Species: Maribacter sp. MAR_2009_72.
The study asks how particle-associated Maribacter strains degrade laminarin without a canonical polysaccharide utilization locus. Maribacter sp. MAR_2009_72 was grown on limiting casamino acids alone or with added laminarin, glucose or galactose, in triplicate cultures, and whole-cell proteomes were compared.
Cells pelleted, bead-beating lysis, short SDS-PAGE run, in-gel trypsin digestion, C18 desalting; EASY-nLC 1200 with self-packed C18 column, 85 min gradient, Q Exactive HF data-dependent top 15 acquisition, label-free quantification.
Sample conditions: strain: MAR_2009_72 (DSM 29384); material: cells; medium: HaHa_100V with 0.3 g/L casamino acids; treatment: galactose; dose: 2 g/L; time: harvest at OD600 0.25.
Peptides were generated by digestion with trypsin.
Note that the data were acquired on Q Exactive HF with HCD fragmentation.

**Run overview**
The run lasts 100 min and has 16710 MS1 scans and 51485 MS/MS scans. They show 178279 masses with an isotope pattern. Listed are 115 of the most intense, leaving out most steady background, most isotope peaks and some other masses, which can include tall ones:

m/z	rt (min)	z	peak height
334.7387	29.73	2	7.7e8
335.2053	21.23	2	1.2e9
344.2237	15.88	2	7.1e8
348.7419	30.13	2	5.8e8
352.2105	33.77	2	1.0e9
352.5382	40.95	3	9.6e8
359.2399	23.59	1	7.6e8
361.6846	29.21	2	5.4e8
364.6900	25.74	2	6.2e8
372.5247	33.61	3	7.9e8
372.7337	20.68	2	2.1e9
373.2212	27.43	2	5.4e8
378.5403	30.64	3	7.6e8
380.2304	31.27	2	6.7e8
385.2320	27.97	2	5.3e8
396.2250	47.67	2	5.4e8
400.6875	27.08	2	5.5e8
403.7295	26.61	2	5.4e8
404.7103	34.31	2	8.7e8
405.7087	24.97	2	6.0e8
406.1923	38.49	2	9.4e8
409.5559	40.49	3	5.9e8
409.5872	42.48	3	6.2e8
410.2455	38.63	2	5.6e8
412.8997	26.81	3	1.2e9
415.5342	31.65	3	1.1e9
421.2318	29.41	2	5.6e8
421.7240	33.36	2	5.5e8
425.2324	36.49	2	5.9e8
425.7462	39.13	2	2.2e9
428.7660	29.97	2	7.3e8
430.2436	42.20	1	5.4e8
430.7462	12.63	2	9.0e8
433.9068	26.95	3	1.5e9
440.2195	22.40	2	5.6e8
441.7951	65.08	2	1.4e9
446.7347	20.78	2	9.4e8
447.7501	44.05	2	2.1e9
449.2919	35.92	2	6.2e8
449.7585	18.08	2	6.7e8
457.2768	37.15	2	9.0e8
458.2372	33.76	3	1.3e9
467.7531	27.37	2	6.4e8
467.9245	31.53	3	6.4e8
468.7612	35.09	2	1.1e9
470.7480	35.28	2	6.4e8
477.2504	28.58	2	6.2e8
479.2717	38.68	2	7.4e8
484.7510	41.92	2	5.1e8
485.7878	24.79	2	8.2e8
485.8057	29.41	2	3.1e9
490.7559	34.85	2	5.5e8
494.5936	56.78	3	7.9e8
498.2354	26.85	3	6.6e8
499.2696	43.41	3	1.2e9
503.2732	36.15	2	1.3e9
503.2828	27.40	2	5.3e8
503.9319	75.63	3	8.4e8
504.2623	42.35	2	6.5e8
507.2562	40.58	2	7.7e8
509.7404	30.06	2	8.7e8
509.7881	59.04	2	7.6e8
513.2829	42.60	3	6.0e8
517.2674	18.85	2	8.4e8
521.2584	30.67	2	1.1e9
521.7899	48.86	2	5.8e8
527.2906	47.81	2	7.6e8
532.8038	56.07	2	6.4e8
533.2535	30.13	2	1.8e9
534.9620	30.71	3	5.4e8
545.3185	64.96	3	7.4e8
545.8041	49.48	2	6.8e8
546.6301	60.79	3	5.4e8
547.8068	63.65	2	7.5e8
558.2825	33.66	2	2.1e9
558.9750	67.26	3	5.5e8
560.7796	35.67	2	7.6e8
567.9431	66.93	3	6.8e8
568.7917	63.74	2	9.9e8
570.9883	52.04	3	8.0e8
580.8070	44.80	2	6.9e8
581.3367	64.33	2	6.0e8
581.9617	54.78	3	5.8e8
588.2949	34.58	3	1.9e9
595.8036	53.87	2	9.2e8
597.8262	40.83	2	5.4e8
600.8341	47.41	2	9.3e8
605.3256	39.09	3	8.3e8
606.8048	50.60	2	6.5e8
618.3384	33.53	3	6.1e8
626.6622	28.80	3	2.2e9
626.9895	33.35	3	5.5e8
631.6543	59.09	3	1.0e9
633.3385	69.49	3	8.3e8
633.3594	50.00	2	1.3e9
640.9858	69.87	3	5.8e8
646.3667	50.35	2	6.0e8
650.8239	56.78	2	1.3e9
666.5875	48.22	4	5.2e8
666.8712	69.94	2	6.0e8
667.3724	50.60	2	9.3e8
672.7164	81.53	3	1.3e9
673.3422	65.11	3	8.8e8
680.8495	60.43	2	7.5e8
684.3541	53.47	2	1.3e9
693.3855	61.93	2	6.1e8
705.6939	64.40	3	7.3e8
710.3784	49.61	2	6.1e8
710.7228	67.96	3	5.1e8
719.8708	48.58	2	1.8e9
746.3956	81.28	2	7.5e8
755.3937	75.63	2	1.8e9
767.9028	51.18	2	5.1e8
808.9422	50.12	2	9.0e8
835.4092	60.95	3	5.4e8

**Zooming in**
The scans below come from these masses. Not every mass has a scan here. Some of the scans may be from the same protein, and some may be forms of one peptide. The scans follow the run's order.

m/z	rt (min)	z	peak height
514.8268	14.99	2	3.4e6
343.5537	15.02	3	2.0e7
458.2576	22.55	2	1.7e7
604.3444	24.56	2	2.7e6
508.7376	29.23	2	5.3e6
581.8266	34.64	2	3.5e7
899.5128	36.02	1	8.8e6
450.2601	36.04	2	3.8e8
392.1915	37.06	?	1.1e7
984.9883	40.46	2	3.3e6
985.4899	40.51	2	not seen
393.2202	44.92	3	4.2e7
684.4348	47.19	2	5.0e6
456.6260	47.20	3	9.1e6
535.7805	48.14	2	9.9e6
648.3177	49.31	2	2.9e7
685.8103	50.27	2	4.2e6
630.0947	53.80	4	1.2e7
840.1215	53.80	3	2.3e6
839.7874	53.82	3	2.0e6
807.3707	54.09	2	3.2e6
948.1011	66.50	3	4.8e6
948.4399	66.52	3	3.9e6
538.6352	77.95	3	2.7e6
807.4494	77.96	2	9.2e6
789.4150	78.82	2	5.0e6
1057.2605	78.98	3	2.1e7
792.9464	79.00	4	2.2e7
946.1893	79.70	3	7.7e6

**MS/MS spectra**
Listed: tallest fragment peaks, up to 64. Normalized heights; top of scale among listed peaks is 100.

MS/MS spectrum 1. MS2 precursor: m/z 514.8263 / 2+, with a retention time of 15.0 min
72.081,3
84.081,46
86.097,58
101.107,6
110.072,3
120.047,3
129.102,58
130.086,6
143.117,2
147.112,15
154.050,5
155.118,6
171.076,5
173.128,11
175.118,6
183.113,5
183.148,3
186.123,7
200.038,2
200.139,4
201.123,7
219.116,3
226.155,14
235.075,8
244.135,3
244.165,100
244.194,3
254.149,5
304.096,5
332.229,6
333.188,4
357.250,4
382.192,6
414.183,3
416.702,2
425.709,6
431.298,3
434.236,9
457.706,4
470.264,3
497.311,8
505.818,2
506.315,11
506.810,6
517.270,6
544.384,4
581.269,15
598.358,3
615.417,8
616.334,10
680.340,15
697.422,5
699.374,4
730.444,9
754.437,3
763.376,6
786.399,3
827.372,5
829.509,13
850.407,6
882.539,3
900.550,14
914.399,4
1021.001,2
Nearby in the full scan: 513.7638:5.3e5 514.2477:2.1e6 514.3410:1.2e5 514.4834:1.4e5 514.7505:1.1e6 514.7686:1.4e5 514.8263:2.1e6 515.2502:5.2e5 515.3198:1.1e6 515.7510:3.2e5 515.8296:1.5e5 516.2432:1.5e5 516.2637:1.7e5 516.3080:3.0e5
Putative peptide: KAVDALVGKK
How sure: 0.99
Marked peaks: 129.102 -> y1-H2O, 86.097 -> imm L/I, 84.081 -> imm K-NH3, 147.112 -> y1, 900.550 -> y9, 829.509 -> y8, 506.315 -> parent-NH3^2+, 730.444 -> y7, 615.417 -> y6, 332.229 -> y3, 130.086 -> y1-NH3, 101.107 -> a1, 183.113 -> b2-NH3, 697.422 -> b7, 544.384 -> y5, 200.139 -> b2, 598.358 -> b6, 882.539 -> b9, 754.437 -> b8, 72.081 -> imm V, 431.298 -> y4, 505.818 -> parent-H2O^2+

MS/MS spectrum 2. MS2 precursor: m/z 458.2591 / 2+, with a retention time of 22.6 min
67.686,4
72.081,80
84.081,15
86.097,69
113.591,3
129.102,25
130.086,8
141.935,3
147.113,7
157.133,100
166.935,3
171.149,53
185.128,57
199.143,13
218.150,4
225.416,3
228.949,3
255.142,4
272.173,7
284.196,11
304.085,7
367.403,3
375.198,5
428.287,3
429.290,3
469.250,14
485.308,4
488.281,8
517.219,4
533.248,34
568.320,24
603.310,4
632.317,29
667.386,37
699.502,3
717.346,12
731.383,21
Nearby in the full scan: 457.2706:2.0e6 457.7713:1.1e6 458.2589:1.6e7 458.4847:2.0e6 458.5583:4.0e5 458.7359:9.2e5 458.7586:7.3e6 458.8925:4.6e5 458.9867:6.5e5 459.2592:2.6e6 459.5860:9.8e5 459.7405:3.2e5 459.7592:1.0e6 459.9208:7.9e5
Putative peptide: AIVVNM[Oxidation]PR
How sure: 0.95
Marked peaks: 157.133 -> a2, 72.081 -> imm V, 86.097 -> imm L/I, 185.128 -> b2, 667.386 -> y6-CH4SO, 533.248 -> y4, 632.317 -> y5, 568.320 -> y5-CH4SO, 731.383 -> y6, 469.250 -> y4-CH4SO, 284.196 -> b3, 272.173 -> y2, 255.142 -> y2-NH3
Looks chimeric with: VVNDLAER, 2+, precursor 458.25. Ions: 199.143 -> b2, 375.198 -> y3, 488.281 -> y4, 603.310 -> y5, 717.346 -> y6

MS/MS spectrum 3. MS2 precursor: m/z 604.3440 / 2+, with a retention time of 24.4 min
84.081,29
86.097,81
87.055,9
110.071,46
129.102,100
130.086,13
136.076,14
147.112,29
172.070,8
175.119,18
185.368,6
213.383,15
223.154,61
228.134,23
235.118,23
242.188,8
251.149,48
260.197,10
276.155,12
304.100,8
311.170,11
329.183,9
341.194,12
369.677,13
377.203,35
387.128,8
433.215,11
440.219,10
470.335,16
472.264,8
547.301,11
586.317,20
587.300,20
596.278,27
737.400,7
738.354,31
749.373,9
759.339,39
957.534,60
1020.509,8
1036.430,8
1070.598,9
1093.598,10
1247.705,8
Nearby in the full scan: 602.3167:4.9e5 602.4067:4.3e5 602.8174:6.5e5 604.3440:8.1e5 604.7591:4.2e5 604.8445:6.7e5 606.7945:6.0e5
Putative peptide: HISSAQNPLIK
How sure: 0.70
Next best: anything else - 0.30
From: RNA methyltransferase, TrmH family (SAMN05192540_2455, A0A1H4Q294, Maribacter dokdonensis), if the peptide is right
Marked peaks: 129.102 -> y1-H2O, 86.097 -> imm L/I, 223.154 -> a2, 957.534 -> y9, 251.149 -> b2, 110.071 -> imm H, 738.354 -> b7, 84.081 -> imm K-NH3, 147.112 -> y1, 470.335 -> y4, 369.677 -> b7^2+, 130.086 -> y1-NH3, 260.197 -> y2, 87.055 -> imm N, 242.188 -> y2-H2O

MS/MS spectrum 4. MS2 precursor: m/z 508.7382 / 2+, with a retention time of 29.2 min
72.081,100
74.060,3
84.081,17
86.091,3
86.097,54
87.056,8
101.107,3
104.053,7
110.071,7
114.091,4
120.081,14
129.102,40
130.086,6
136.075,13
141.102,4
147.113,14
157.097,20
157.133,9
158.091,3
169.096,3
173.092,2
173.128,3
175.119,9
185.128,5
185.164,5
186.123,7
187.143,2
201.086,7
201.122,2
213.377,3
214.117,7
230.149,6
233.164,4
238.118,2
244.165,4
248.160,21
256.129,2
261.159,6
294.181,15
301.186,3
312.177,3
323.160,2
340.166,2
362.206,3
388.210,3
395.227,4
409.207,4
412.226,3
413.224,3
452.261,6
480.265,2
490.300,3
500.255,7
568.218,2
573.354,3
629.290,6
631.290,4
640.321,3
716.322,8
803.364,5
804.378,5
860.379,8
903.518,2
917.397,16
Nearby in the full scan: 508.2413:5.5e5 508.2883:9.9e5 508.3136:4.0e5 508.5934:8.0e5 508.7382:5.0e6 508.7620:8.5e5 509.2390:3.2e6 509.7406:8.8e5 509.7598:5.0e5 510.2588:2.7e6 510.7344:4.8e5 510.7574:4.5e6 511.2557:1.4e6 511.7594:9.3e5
Putative peptide: VGGSSGYDFK
How sure: 0.99
From: Organic solvent tolerance protein OstA (CJ263_00675, A0A223V0N8, Maribacter cobaltidurans)
Marked peaks: 72.081 -> imm V, 129.102 -> a2, 157.097 -> b2, 84.081 -> imm K-NH3, 917.397 -> y9, 294.181 -> y2, 120.081 -> imm F, 147.113 -> y1, 136.075 -> imm Y, 860.379 -> y8, 716.322 -> y6, 214.117 -> b3, 186.123 -> a3, 629.290 -> y5, 130.086 -> y1-NH3, 803.364 -> y7, 409.207 -> y3, 101.107 -> imm K

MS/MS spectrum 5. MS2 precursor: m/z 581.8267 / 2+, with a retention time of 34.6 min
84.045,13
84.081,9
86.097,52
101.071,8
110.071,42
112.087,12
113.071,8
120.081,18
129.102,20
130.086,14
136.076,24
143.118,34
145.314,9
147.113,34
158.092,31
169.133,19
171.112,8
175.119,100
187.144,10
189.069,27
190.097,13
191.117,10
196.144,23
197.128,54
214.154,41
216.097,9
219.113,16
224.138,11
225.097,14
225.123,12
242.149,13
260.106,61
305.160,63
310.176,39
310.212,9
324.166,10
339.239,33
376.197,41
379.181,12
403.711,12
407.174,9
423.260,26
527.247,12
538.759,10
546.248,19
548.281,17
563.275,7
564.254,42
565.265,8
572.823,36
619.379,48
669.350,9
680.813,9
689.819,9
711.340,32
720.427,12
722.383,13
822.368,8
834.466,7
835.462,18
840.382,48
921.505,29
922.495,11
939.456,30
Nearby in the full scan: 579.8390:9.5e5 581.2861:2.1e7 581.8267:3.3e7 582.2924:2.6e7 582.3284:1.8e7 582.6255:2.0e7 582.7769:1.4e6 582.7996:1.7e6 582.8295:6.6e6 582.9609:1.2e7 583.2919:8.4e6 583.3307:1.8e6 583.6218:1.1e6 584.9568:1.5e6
Putative peptide: QLSNTPVLYK
How sure: 0.99
Marked peaks: 86.097 -> imm L/I, 619.379 -> y5, 214.154 -> a2, 310.176 -> y2, 572.823 -> parent-H2O^2+, 147.113 -> y1, 921.505 -> y8, 423.260 -> y3, 136.076 -> imm Y, 129.102 -> y1-H2O, 835.462 -> b8-H2O, 130.086 -> y1-NH3, 84.045 -> imm Q-NH3, 242.149 -> b2, 722.383 -> b7-H2O, 225.123 -> b2-NH3, 720.427 -> y6, 527.247 -> b5-NH3, 224.138 -> b2-H2O, 310.212 -> int(PVL), 84.081 -> imm K-NH3, 101.071 -> a1, 834.466 -> y7

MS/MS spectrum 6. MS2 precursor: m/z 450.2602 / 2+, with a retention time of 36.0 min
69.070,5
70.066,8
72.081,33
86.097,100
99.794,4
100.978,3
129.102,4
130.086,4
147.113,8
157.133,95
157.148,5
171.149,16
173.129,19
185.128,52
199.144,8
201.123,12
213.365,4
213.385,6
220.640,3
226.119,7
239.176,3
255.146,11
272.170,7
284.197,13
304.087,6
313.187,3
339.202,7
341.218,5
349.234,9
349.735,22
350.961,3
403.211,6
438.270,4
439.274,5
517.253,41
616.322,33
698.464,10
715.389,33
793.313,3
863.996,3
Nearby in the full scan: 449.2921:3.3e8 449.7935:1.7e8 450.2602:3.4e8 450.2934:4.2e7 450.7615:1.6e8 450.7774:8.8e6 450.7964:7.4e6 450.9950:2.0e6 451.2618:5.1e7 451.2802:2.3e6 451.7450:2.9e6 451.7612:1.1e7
Against scan 2, this peptide measures about 16.00 Da lighter. Shared peaks include that scan's b2, b3 and y2. Shifted by that mass: scan 2's y4 to 517.253, y5 to 616.322, y6 to 715.389.
Putative peptide: AIVVNMPR
How sure: 0.99
Marked peaks: 86.097 -> imm L/I, 157.133 -> a2, 185.128 -> b2, 517.253 -> y4, 72.081 -> imm V, 715.389 -> y6, 616.322 -> y5, 171.149 -> int(VV-CO), 284.197 -> b3, 255.146 -> y2-NH3, 199.144 -> int(VV), 70.066 -> imm P, 272.170 -> y2, 403.211 -> y3, 313.187 -> int(VVN)

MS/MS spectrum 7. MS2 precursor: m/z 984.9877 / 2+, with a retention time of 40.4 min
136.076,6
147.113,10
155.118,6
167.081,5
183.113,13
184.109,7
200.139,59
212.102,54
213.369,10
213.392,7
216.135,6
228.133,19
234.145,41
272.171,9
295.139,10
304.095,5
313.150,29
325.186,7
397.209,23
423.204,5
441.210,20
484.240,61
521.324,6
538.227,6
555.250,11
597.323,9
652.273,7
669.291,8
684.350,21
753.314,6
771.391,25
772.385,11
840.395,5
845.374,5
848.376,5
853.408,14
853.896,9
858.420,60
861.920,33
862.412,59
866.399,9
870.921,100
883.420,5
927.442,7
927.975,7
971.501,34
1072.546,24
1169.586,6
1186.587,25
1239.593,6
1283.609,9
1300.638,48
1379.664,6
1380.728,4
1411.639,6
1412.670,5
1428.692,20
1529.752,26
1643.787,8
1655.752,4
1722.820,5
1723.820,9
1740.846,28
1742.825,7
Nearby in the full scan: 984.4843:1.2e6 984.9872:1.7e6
Putative peptide: NLPNTQNNTLSSSISYSK at M+1
How sure: 0.99
From: Organic solvent tolerance protein OstA (CJ263_00675, A0A223V0N8, Maribacter cobaltidurans)
Marked peaks: 870.921 -> y16^2+, 484.240 -> y4, 858.420 -> y8, 862.412 -> y16-NH3^2+, 200.139 -> a2, 212.102 -> int(PN), 1300.638 -> y12, 234.145 -> y2, 971.501 -> y9, 861.920 -> y16-H2O^2+, 313.150 -> int(PNT), 1740.846 -> y16, 1529.752 -> y14, 771.391 -> y7, 1186.587 -> y11, 1072.546 -> y10, 397.209 -> y3, 684.350 -> y6, 441.210 -> int(PNTQ), 1428.692 -> y13, 228.133 -> b2, 555.250 -> int(PNTQN), 295.139 -> int(PNT-H2O), 147.113 -> y1, 1723.820 -> y16-NH3, 597.323 -> y5, 1283.609 -> y12-NH3, 1643.787 -> y15, 669.291 -> int(PNTQNN), 325.186 -> b3, 184.109 -> int(PN-CO), 136.076 -> imm Y, 216.135 -> y2-H2O, 1722.820 -> y16-H2O

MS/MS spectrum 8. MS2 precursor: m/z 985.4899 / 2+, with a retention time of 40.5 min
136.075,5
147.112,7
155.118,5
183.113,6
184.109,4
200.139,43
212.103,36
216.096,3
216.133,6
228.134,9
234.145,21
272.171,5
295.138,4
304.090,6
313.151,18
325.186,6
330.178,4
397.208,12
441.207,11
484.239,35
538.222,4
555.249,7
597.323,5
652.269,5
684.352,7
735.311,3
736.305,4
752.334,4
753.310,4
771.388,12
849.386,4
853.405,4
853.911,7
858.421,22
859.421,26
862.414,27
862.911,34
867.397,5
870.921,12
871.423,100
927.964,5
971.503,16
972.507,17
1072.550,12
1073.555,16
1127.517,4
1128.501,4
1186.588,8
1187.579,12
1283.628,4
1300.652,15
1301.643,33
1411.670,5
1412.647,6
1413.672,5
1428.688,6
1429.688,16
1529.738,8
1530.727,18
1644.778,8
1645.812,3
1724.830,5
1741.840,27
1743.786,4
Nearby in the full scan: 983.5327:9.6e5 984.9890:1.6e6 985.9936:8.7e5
Putative peptide: NLPNTQ[Deamidated]NNTLSSSISYSK at M+1
How sure: 0.35
Next best: NLPN[Deamidated]TQNNTLSSSISYSK at M+1 - 0.30; NLPNTQNNTLSSSISYSK at M+2 - 0.15; anything else - 0.20
The extra dalton could be deamidation or an isotope peak.
From: Organic solvent tolerance protein OstA (CJ263_00675, A0A223V0N8, Maribacter cobaltidurans)
Marked peaks (first sequence): 871.423 -> y16^2+, 200.139 -> a2, 212.103 -> int(PN), 484.239 -> y4, 862.911 -> y16-NH3^2+, 862.414 -> y16-H2O^2+, 1741.840 -> y16, 859.421 -> y8 M+1, 858.421 -> y8, 234.145 -> y2, 1530.727 -> y14, 313.151 -> int(PNT), 972.507 -> y9 M+1, 971.503 -> y9, 1429.688 -> y13, 1073.555 -> y10 M+1, 1300.652 -> y12, 1072.550 -> y10, 771.388 -> y7, 397.208 -> y3, 228.134 -> b2, 1186.588 -> y11, 1644.778 -> y15, 684.352 -> y6, 147.112 -> y1, 1412.647 -> y13-NH3, 325.186 -> b3, 216.133 -> y2-H2O, 927.964 -> y17^2+, 136.075 -> imm Y, 597.323 -> y5, 1411.670 -> y13-H2O, 1283.628 -> y12-NH3, 184.109 -> int(PN-CO), 295.138 -> int(PNT-H2O), 216.096 -> int(NT)

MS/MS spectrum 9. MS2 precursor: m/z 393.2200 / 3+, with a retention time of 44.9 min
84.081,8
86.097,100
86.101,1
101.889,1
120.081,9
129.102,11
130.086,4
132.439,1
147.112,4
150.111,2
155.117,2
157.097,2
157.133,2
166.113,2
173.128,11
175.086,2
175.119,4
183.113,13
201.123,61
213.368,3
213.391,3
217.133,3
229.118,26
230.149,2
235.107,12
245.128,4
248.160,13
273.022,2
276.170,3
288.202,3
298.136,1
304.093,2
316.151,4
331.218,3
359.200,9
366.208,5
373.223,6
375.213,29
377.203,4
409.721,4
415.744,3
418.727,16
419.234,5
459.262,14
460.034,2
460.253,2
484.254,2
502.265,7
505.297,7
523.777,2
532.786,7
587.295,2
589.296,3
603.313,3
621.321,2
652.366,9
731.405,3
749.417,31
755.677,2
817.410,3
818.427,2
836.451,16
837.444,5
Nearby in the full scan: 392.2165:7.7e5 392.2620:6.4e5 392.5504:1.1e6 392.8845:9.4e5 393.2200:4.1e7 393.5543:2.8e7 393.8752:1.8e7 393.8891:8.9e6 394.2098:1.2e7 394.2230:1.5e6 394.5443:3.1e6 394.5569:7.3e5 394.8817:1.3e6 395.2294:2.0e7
Putative peptide: LDLSPFKETK
How sure: 0.99
Marked peaks: 86.097 -> imm L/I, 201.123 -> a2, 749.417 -> y6, 375.213 -> y6^2+, 229.118 -> b2, 418.727 -> y7^2+, 836.451 -> y7, 248.160 -> y2, 129.102 -> y1-H2O, 652.366 -> y5, 120.081 -> imm F, 84.081 -> imm K-NH3, 502.265 -> int(PFKE), 532.786 -> y9^2+, 505.297 -> y4, 373.223 -> int(PFK), 366.208 -> y6-H2O^2+, 245.128 -> int(PF), 316.151 -> int(DLS), 377.203 -> y3, 409.721 -> y7-H2O^2+, 147.112 -> y1, 130.086 -> y1-NH3, 217.133 -> int(PF-CO), 603.313 -> int(PFKET), 731.405 -> y6-H2O, 276.170 -> int(FK), 460.253 -> int(SPFK), 230.149 -> y2-H2O, 523.777 -> y9-H2O^2+

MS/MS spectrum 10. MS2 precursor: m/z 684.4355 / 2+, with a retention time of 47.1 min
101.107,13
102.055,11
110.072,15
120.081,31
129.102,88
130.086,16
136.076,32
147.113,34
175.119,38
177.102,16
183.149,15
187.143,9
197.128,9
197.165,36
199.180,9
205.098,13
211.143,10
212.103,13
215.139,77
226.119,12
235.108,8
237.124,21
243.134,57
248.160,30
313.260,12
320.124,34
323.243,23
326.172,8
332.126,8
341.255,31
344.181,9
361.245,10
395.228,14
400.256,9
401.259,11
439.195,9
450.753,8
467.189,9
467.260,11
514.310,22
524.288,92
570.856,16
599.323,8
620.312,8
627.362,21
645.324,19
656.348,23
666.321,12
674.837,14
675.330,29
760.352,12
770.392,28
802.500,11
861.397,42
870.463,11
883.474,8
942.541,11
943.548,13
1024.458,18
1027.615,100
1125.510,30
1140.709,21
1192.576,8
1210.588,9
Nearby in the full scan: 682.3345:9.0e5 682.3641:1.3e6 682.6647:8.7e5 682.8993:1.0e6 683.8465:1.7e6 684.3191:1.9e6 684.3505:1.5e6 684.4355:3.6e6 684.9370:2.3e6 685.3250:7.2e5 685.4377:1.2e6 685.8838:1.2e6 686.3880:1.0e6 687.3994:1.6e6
Putative peptide: KVLPQLQSILTK
How sure: 0.99
Marked peaks: 1027.615 -> y9, 129.102 -> y1-H2O, 147.113 -> y1, 341.255 -> b3, 248.160 -> y2, 323.243 -> b3-H2O, 514.310 -> y9^2+, 1140.709 -> y10, 570.856 -> y10^2+, 130.086 -> y1-NH3, 101.107 -> a1, 313.260 -> a3, 467.260 -> int(PQLQ), 802.500 -> y7, 211.143 -> b2-NH3, 361.245 -> y3
Looks chimeric with: LETYTDSYFTK, 2+, precursor 684.32. Ions: 243.134 -> b2, 344.181 -> b3, 395.228 -> y3, 645.324 -> y5, 760.352 -> y6, 861.397 -> y7, 1024.458 -> y8, 1125.510 -> y9

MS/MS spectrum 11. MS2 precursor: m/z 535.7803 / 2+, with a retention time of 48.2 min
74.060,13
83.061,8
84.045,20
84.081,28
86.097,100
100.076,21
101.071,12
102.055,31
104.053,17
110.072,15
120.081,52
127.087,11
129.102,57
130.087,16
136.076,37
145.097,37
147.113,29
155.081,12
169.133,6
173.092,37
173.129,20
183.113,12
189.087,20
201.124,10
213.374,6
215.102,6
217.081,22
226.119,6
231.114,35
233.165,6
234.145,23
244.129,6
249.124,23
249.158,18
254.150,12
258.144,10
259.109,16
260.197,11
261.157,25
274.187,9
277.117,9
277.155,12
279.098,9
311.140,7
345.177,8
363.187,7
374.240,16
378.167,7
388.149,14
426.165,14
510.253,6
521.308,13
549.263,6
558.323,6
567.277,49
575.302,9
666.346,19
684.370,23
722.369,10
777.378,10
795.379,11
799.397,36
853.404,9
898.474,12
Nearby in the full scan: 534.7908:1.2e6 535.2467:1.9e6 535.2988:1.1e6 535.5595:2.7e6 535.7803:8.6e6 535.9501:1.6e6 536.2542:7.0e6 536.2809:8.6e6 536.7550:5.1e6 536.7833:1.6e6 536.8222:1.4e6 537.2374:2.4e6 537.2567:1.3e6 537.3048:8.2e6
Putative peptide: ATVDYFLNK
How sure: 0.99
Marked peaks: 86.097 -> imm L/I, 129.102 -> y1-H2O, 120.081 -> imm F, 145.097 -> a2, 136.076 -> imm Y, 173.092 -> b2, 799.397 -> y6, 147.113 -> y1, 84.081 -> imm K-NH3, 261.157 -> y2, 684.370 -> y5, 374.240 -> y3, 130.087 -> y1-NH3, 426.165 -> int(DYF), 521.308 -> y4, 74.060 -> imm T, 254.150 -> b3-H2O, 155.081 -> b2-H2O, 898.474 -> y7, 378.167 -> int(VDY), 244.129 -> y2-NH3

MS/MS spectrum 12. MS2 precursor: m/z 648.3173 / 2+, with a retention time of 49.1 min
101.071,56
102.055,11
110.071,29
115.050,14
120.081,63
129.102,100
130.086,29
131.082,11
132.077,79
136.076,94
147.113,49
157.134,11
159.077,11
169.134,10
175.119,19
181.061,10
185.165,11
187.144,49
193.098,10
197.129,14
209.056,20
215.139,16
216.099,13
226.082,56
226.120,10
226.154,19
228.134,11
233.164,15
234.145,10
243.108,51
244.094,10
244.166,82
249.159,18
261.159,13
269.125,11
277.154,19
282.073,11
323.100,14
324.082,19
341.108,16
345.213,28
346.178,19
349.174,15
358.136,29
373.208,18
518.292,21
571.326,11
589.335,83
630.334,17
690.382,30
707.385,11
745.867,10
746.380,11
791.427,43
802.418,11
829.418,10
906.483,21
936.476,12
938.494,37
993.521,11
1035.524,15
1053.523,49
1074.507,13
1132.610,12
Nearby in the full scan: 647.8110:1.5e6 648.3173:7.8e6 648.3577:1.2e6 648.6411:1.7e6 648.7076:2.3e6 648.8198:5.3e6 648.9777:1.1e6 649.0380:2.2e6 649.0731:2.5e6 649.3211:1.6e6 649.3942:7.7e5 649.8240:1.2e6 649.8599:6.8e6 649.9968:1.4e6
Putative peptide: NQDFTTPFTPK
How sure: 0.99
Marked peaks: 129.102 -> y1-H2O, 589.335 -> y5, 244.166 -> y2, 120.081 -> imm F, 101.071 -> imm Q, 226.082 -> b2-NH3, 243.108 -> b2, 1053.523 -> y9, 147.113 -> y1, 791.427 -> y7, 938.494 -> y8, 690.382 -> y6, 358.136 -> b3, 130.086 -> y1-NH3, 345.213 -> y3, 346.178 -> int(TPF), 226.154 -> y2-H2O, 341.108 -> b3-NH3, 216.099 -> int(QD-CO), 571.326 -> y5-H2O, 244.094 -> int(QD)

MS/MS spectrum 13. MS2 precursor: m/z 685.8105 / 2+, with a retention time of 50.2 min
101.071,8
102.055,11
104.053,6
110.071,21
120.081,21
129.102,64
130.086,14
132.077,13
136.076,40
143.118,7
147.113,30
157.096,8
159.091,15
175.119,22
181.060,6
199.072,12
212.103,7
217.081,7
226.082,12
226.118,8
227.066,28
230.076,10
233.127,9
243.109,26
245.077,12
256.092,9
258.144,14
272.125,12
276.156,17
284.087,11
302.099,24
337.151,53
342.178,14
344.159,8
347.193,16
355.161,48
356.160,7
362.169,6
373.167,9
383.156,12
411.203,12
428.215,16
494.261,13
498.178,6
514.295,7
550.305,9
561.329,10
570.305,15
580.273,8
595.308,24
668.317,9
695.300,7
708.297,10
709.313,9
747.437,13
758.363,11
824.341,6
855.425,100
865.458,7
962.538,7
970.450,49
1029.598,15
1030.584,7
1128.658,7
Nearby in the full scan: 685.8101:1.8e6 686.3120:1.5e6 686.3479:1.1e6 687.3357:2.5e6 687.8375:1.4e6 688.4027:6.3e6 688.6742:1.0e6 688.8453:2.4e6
Putative peptide: EDGVDPYTFAEK
How sure: 0.99
Marked peaks: 855.425 -> y7, 129.102 -> y1-H2O, 970.450 -> y8, 136.076 -> imm Y, 147.113 -> y1, 227.066 -> b2-H2O, 595.308 -> y5, 302.099 -> b3, 120.081 -> imm F, 276.156 -> y2, 347.193 -> y3, 428.215 -> y7^2+, 258.144 -> y2-H2O, 130.086 -> y1-NH3, 494.261 -> y4, 383.156 -> b4-H2O, 272.125 -> int(DGV), 245.077 -> b2, 102.055 -> a1, 284.087 -> b3-H2O, 344.159 -> int(PYT-H2O), 580.273 -> int(PYTFA), 157.096 -> int(GV), 217.081 -> a2, 362.169 -> int(PYT), 498.178 -> b5-H2O

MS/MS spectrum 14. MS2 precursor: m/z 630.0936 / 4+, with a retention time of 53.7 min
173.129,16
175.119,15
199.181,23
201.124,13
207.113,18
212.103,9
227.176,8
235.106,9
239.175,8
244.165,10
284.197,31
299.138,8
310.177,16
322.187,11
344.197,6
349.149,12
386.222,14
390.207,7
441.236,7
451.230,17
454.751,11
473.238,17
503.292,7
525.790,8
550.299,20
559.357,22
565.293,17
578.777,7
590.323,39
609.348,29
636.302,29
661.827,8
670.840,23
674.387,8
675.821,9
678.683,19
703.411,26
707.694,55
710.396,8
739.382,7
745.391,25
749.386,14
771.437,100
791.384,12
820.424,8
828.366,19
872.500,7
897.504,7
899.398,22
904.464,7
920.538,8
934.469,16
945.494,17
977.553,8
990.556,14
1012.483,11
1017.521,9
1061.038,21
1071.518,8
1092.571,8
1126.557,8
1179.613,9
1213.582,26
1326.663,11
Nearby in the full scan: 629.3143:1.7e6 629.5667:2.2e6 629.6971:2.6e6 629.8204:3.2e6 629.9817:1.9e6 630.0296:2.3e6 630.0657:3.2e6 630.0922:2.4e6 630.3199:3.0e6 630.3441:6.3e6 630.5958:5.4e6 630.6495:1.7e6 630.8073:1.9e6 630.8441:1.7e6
Putative peptide: AVILSGSPLSVRGDDAAHPDLSAIR
How sure: 0.90
Marked peaks: 771.437 -> y7, 707.694 -> y21^3+, 284.197 -> b3, 745.391 -> y22^3+, 559.357 -> y5, 1061.038 -> y21^2+, 678.683 -> y20^3+, 945.494 -> y18^2+, 175.119 -> y1, 386.222 -> y7^2+, 454.751 -> y8^2+, 1017.521 -> y20^2+, 674.387 -> y6, 525.790 -> y10^2+
Looks chimeric with: AIHEVPPHFTPNIENAIYYYK, 4+, precursor 629.82. Ions: 310.177 -> y2, 322.187 -> b3, 451.230 -> b4, 473.238 -> y3, 550.299 -> b5, 636.302 -> y4, 749.386 -> y5, 820.424 -> y6, 934.469 -> y7

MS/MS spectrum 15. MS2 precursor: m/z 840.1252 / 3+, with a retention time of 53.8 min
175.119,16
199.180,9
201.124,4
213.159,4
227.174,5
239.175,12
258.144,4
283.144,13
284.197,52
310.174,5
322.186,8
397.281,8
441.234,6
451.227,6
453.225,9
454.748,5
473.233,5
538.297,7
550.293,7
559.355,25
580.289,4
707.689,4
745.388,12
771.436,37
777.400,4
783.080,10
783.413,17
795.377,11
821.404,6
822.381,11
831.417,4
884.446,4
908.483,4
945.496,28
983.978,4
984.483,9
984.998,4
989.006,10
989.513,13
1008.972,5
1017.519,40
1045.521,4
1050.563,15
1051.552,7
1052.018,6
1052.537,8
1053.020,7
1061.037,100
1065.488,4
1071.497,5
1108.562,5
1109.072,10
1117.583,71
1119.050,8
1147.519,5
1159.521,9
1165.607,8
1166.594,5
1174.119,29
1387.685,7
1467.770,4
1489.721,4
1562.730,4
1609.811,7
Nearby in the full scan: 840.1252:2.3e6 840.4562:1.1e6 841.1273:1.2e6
Putative peptide: AVILSGSPLSVRGDDAAHPDLSAIR at M+1
How sure: 0.99
Marked peaks: 1061.037 -> y21^2+, 1117.583 -> y22^2+, 284.197 -> b3, 1017.519 -> y20^2+, 771.436 -> y7, 1174.119 -> y23^2+, 945.496 -> y18^2+, 559.355 -> y5, 783.413 -> y23^3+ M+1, 175.119 -> y1, 1050.563 -> y10, 989.513 -> y19^2+ M+1, 745.388 -> y22^3+, 783.080 -> y23^3+, 1109.072 -> y22-NH3^2+, 989.006 -> y19^2+, 199.180 -> int(IL-CO), 1052.537 -> y21-NH3^2+, 397.281 -> b4, 1165.607 -> y11, 1052.018 -> y21-H2O^2+, 227.174 -> int(IL), 1108.562 -> y22-H2O^2+, 454.748 -> y8^2+, 831.417 -> y16-H2O^2+, 201.124 -> int(LS), 258.144 -> int(LSG), 1467.770 -> b15, 908.483 -> y8, 213.159 -> int(VI)

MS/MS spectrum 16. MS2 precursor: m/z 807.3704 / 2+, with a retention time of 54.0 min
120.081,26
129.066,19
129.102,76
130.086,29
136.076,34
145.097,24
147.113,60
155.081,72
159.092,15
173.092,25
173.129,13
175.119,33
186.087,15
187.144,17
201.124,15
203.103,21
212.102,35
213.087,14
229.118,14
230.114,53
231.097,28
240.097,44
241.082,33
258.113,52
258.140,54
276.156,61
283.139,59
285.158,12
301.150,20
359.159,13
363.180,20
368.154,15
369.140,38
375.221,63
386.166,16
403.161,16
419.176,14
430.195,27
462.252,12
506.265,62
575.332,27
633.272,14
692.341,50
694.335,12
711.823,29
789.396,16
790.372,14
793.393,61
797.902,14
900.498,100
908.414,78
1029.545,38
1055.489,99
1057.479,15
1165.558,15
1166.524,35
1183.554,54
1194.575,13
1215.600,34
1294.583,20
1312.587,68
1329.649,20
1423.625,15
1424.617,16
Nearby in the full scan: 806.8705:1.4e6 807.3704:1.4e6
Putative peptide: ATQEQFDTWMVEK at M+1
How sure: 0.99
Marked peaks: 1055.489 -> y8, 908.414 -> y7, 129.102 -> y1-H2O, 155.081 -> b2-H2O, 1312.587 -> y10, 375.221 -> y3, 506.265 -> y4, 276.156 -> y2, 793.393 -> y6, 147.113 -> y1, 283.139 -> b3-H2O, 1183.554 -> y9, 258.140 -> y2-H2O, 230.114 -> int(TQ), 692.341 -> y5, 1166.524 -> y9-NH3, 212.102 -> int(TQ-H2O), 130.086 -> y1-NH3, 711.823 -> y11-H2O^2+, 430.195 -> b4, 120.081 -> imm F, 173.092 -> b2, 145.097 -> a2, 1294.583 -> y10-H2O, 301.150 -> b3, 1424.617 -> y11-NH3 M+1, 386.166 -> int(QEQ), 403.161 -> int(DTW), 201.124 -> int(VE-CO), 159.092 -> imm W, 368.154 -> int(QEQ-H2O), 1423.625 -> y11-NH3, 229.118 -> int(VE), 419.176 -> int(TWM), 359.159 -> int(TQE)

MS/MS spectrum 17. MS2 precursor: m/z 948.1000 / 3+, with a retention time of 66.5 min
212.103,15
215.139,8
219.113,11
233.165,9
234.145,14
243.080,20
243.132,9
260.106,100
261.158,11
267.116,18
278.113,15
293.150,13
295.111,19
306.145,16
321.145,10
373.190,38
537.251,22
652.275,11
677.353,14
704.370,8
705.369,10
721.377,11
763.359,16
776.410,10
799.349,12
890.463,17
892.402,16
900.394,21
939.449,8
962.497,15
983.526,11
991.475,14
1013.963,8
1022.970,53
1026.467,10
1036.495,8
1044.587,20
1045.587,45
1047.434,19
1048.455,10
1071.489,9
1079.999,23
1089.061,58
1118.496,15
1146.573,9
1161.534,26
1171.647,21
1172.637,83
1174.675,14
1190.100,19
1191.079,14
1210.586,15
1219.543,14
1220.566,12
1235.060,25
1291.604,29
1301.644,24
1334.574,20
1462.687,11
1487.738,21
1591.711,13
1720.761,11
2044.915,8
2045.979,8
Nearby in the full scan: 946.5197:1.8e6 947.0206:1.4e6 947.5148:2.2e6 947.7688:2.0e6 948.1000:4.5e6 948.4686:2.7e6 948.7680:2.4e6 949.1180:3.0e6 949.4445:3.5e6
Putative peptide: MQLFYNPNLEEKDTAFTFDSSESK at M+1
How sure: 0.99
Marked peaks: 260.106 -> b2, 1022.970 -> y18^2+, 373.190 -> b3, 1291.604 -> y22^2+, 1161.534 -> y20^2+, 1235.060 -> y21^2+, 1079.999 -> y19^2+, 537.251 -> y5, 900.394 -> y8, 243.080 -> b2-NH3, 1334.574 -> y12, 278.113 -> int(YN), 1118.496 -> y10, 212.103 -> int(NP), 234.145 -> y2, 1219.543 -> y11, 1591.711 -> y14, 799.349 -> y7, 261.158 -> int(LF), 1720.761 -> y15, 219.113 -> int(AF), 1462.687 -> y13, 652.275 -> y6, 243.132 -> int(LE), 233.165 -> int(LF-CO), 1071.489 -> y19-NH3^2+, 2044.915 -> y18, 215.139 -> int(LE-CO), 1013.963 -> y18-H2O^2+

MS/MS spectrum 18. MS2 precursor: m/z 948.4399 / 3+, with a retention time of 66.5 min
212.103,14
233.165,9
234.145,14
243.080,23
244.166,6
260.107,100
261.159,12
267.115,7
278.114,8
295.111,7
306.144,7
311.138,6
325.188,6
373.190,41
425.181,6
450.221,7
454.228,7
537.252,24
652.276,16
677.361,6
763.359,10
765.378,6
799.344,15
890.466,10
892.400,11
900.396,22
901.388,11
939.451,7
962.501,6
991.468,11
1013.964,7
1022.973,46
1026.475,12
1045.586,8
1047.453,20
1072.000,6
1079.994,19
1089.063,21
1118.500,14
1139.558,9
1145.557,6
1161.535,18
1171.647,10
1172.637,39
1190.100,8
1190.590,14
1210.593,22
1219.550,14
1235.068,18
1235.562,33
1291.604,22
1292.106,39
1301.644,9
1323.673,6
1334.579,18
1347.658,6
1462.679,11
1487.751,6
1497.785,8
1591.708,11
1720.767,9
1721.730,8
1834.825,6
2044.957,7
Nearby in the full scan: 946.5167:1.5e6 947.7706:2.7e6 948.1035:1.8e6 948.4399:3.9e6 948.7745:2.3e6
Putative peptide: MQLFYNPNLEEKDTAFTFDSSESK at M+2
How sure: 0.99
Marked peaks: 260.107 -> b2, 1022.973 -> y18^2+, 373.190 -> b3, 1292.106 -> y22^2+ M+1, 1235.562 -> y21^2+ M+1, 537.252 -> y5, 243.080 -> b2-NH3, 900.396 -> y8, 1291.604 -> y22^2+, 1047.453 -> y9, 1079.994 -> y19^2+, 1161.535 -> y20^2+, 1334.579 -> y12, 1235.068 -> y21^2+, 652.276 -> y6, 799.344 -> y7, 212.103 -> int(NP), 1219.550 -> y11, 234.145 -> y2, 1118.500 -> y10, 261.159 -> int(LF), 1591.708 -> y14, 1462.679 -> y13, 1720.767 -> y15, 233.165 -> int(LF-CO), 278.114 -> int(YN), 2044.957 -> y18, 454.228 -> int(PNLE), 450.221 -> y4, 1013.964 -> y18-H2O^2+, 425.181 -> int(FYN), 325.188 -> int(PNL), 311.138 -> int(FY)

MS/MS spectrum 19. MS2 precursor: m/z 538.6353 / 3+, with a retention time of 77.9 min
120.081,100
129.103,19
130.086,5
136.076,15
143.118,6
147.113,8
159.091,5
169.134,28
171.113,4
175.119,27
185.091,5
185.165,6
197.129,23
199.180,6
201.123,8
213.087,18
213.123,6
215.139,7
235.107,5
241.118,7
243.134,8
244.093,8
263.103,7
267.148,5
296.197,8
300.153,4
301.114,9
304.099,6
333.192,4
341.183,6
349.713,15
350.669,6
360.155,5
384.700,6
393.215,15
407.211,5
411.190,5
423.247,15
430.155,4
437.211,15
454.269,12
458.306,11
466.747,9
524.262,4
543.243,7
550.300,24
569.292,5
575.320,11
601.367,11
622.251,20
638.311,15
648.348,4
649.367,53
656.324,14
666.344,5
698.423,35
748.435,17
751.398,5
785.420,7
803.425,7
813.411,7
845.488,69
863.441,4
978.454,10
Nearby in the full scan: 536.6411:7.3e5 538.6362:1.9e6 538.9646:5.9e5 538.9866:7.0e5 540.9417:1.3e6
Putative peptide: ELIDQGIPVVLFDR
How sure: 0.99
Marked peaks: 120.081 -> imm F, 845.488 -> y7, 649.367 -> y5, 169.134 -> int(PV-CO), 175.119 -> y1, 550.300 -> y4, 197.129 -> int(PV), 748.435 -> y6, 638.311 -> b6-H2O, 423.247 -> y7^2+, 437.211 -> y3, 656.324 -> b6, 301.114 -> int(DQG), 244.093 -> int(DQ), 243.134 -> b2, 296.197 -> int(PVV), 215.139 -> a2, 263.103 -> int(FD), 143.118 -> int(GI-CO), 751.398 -> b7-H2O, 235.107 -> int(FD-CO), 171.113 -> int(GI)

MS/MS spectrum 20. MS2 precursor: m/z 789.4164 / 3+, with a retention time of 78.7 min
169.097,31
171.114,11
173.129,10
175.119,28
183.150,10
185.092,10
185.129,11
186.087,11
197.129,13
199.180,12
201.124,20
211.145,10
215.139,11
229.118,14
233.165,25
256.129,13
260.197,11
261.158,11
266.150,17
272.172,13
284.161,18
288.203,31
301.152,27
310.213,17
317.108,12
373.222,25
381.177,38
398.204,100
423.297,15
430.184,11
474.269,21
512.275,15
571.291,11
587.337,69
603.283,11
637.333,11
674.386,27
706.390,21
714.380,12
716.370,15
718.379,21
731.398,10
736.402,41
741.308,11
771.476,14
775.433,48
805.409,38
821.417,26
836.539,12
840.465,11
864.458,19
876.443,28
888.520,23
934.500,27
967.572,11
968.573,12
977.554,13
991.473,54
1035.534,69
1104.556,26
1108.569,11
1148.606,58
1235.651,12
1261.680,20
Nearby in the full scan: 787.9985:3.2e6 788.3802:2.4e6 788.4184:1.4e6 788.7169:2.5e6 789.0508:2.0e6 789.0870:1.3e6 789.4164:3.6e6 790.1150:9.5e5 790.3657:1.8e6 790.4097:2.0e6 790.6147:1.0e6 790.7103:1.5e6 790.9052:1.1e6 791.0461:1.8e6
Putative peptide: unknown

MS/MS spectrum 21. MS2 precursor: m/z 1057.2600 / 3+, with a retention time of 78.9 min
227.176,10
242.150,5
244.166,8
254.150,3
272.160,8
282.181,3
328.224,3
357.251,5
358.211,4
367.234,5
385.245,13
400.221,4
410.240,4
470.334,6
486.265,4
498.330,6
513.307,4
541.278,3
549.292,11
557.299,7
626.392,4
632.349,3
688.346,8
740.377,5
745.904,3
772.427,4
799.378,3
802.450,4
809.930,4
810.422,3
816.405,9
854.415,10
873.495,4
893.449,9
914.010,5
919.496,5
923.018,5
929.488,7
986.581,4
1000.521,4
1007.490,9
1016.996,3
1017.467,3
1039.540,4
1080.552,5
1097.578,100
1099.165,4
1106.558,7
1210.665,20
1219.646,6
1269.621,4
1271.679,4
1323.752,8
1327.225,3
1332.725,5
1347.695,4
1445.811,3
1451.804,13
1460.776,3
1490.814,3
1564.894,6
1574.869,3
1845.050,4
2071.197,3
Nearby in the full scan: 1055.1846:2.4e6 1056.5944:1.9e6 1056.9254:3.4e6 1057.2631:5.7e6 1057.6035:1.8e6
Putative peptide: ILTGIQSTGTPHLGNILGAIIPAIQMAQNPK at M+2
How sure: 0.99
Marked peaks: 1097.578 -> y10, 1210.665 -> y11, 1451.804 -> y14, 385.245 -> b4, 549.292 -> y10^2+, 227.176 -> b2, 816.405 -> y7, 1323.752 -> y12, 688.346 -> y6, 244.166 -> y2, 272.160 -> int(LTG), 557.299 -> y5, 929.488 -> y8, 470.334 -> a5, 1564.894 -> y15, 498.330 -> b5, 367.234 -> b4-H2O, 923.018 -> b19^2+, 1080.552 -> y10-NH3, 914.010 -> b19-H2O^2+, 242.150 -> int(IQ), 357.251 -> a4, 410.240 -> int(PAIQ), 802.450 -> b16^2+, 358.211 -> y3, 1000.521 -> y9, 400.221 -> int(TGIQ), 486.265 -> y4, 626.392 -> b6, 282.181 -> int(IPA), 1327.225 -> y26-NH3^2+, 799.378 -> y7-NH3, 745.904 -> b15^2+, 328.224 -> b3, 632.349 -> int(PHLGNI), 1490.814 -> b15, 2071.197 -> b21, 254.150 -> int(LTG-H2O), 541.278 -> int(PAIQM)

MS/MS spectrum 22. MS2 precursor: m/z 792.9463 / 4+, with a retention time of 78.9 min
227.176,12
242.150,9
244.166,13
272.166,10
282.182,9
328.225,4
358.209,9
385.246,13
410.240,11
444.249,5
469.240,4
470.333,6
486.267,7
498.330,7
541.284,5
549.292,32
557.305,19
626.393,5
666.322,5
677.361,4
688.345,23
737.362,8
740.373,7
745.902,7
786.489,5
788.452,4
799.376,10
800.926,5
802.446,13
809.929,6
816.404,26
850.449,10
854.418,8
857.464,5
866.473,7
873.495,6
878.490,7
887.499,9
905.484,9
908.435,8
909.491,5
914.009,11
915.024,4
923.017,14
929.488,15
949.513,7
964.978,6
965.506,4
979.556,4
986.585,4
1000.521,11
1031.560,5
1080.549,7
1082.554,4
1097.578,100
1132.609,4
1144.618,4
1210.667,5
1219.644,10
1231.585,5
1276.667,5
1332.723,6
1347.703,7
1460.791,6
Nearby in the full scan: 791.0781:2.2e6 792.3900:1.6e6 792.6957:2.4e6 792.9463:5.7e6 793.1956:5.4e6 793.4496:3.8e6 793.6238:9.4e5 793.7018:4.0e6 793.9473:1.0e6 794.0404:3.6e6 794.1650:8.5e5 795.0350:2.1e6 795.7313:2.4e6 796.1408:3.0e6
Putative peptide: ILTGIQSTGTPHLGNILGAIIPAIQMAQNPK at M+1
How sure: 0.99
Marked peaks: 1097.578 -> y10, 549.292 -> y10^2+, 816.404 -> y7, 688.345 -> y6, 557.305 -> y5, 929.488 -> y8, 923.017 -> b19^2+, 244.166 -> y2, 802.446 -> b16^2+, 385.246 -> b4, 227.176 -> b2, 914.009 -> b19-H2O^2+, 410.240 -> int(PAIQ), 1000.521 -> y9, 799.376 -> y7-NH3, 282.182 -> int(IPA), 242.150 -> int(IQ), 358.209 -> y3, 887.499 -> b18^2+, 1080.549 -> y10-NH3, 486.267 -> y4, 745.902 -> b15^2+, 878.490 -> b18-H2O^2+, 498.330 -> b5, 470.333 -> a5, 1210.667 -> y11, 541.284 -> int(PAIQM), 626.393 -> b6, 979.556 -> b20^2+, 469.240 -> y4-NH3, 328.225 -> b3

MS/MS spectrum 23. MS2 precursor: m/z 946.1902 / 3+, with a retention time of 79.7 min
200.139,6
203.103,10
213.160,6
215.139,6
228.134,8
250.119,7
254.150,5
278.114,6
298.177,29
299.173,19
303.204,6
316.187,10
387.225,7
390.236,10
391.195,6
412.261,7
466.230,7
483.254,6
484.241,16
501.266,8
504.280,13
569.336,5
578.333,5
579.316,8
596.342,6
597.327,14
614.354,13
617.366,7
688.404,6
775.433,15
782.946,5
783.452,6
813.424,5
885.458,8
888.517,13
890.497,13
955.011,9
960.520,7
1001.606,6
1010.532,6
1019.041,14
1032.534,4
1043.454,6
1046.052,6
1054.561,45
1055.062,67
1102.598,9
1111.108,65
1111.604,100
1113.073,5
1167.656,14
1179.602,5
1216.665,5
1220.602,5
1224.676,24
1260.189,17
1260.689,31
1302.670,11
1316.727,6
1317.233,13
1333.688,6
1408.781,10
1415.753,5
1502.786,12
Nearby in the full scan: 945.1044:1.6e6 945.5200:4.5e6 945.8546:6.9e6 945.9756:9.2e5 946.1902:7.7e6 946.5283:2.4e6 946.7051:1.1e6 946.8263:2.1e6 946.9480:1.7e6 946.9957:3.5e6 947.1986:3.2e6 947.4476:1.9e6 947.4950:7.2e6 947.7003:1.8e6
Putative peptide: not identified

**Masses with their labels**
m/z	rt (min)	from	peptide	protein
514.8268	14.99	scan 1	KAVDALVGKK	-
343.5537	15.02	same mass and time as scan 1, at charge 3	KAVDALVGKK	-
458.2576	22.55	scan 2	AIVVNM[Oxidation]PR	-
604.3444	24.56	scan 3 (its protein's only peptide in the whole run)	HISSAQNPLIK (uncertain)	RNA methyltransferase, TrmH family (A0A1H4Q294), if the peptide is right (rests on one peptide)
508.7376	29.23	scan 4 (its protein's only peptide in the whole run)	VGGSSGYDFK	Organic solvent tolerance protein OstA (A0A223V0N8) (rests on one peptide)
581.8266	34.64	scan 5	QLSNTPVLYK	-
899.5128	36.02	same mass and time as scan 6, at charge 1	AIVVNMPR	-
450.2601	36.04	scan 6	AIVVNMPR	-
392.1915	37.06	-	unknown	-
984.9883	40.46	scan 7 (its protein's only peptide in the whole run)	NLPNTQNNTLSSSISYSK at M+1	Organic solvent tolerance protein OstA (A0A223V0N8) (rests on one peptide)
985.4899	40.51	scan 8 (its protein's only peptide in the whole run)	NLPNTQ[Deamidated]NNTLSSSISYSK at M+1 (uncertain)	Organic solvent tolerance protein OstA (A0A223V0N8) (rests on one peptide)
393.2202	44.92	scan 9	LDLSPFKETK	-
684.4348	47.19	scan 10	KVLPQLQSILTK	-
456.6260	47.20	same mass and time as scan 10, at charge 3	KVLPQLQSILTK	-
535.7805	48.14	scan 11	ATVDYFLNK	-
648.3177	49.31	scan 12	NQDFTTPFTPK	-
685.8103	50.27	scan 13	EDGVDPYTFAEK	-
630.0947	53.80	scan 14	AVILSGSPLSVRGDDAAHPDLSAIR	-
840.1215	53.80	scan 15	AVILSGSPLSVRGDDAAHPDLSAIR at M+1	-
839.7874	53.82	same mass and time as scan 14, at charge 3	AVILSGSPLSVRGDDAAHPDLSAIR	-
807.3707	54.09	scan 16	ATQEQFDTWMVEK at M+1	-
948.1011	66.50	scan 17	MQLFYNPNLEEKDTAFTFDSSESK at M+1	-
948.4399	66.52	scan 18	MQLFYNPNLEEKDTAFTFDSSESK at M+2	-
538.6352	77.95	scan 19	ELIDQGIPVVLFDR	-
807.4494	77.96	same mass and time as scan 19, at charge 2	ELIDQGIPVVLFDR	-
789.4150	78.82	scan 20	unknown	-
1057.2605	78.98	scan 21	ILTGIQSTGTPHLGNILGAIIPAIQMAQNPK at M+2	-
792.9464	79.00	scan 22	ILTGIQSTGTPHLGNILGAIIPAIQMAQNPK at M+1	-
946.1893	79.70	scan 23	unknown	-

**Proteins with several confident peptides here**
- Scans 4, 7 and 8: 2 peptides of Organic solvent tolerance protein OstA (CJ263_00675, A0A223V0N8, Maribacter cobaltidurans). These scans cover residues 383-400 and 844-853 of its 911 residues.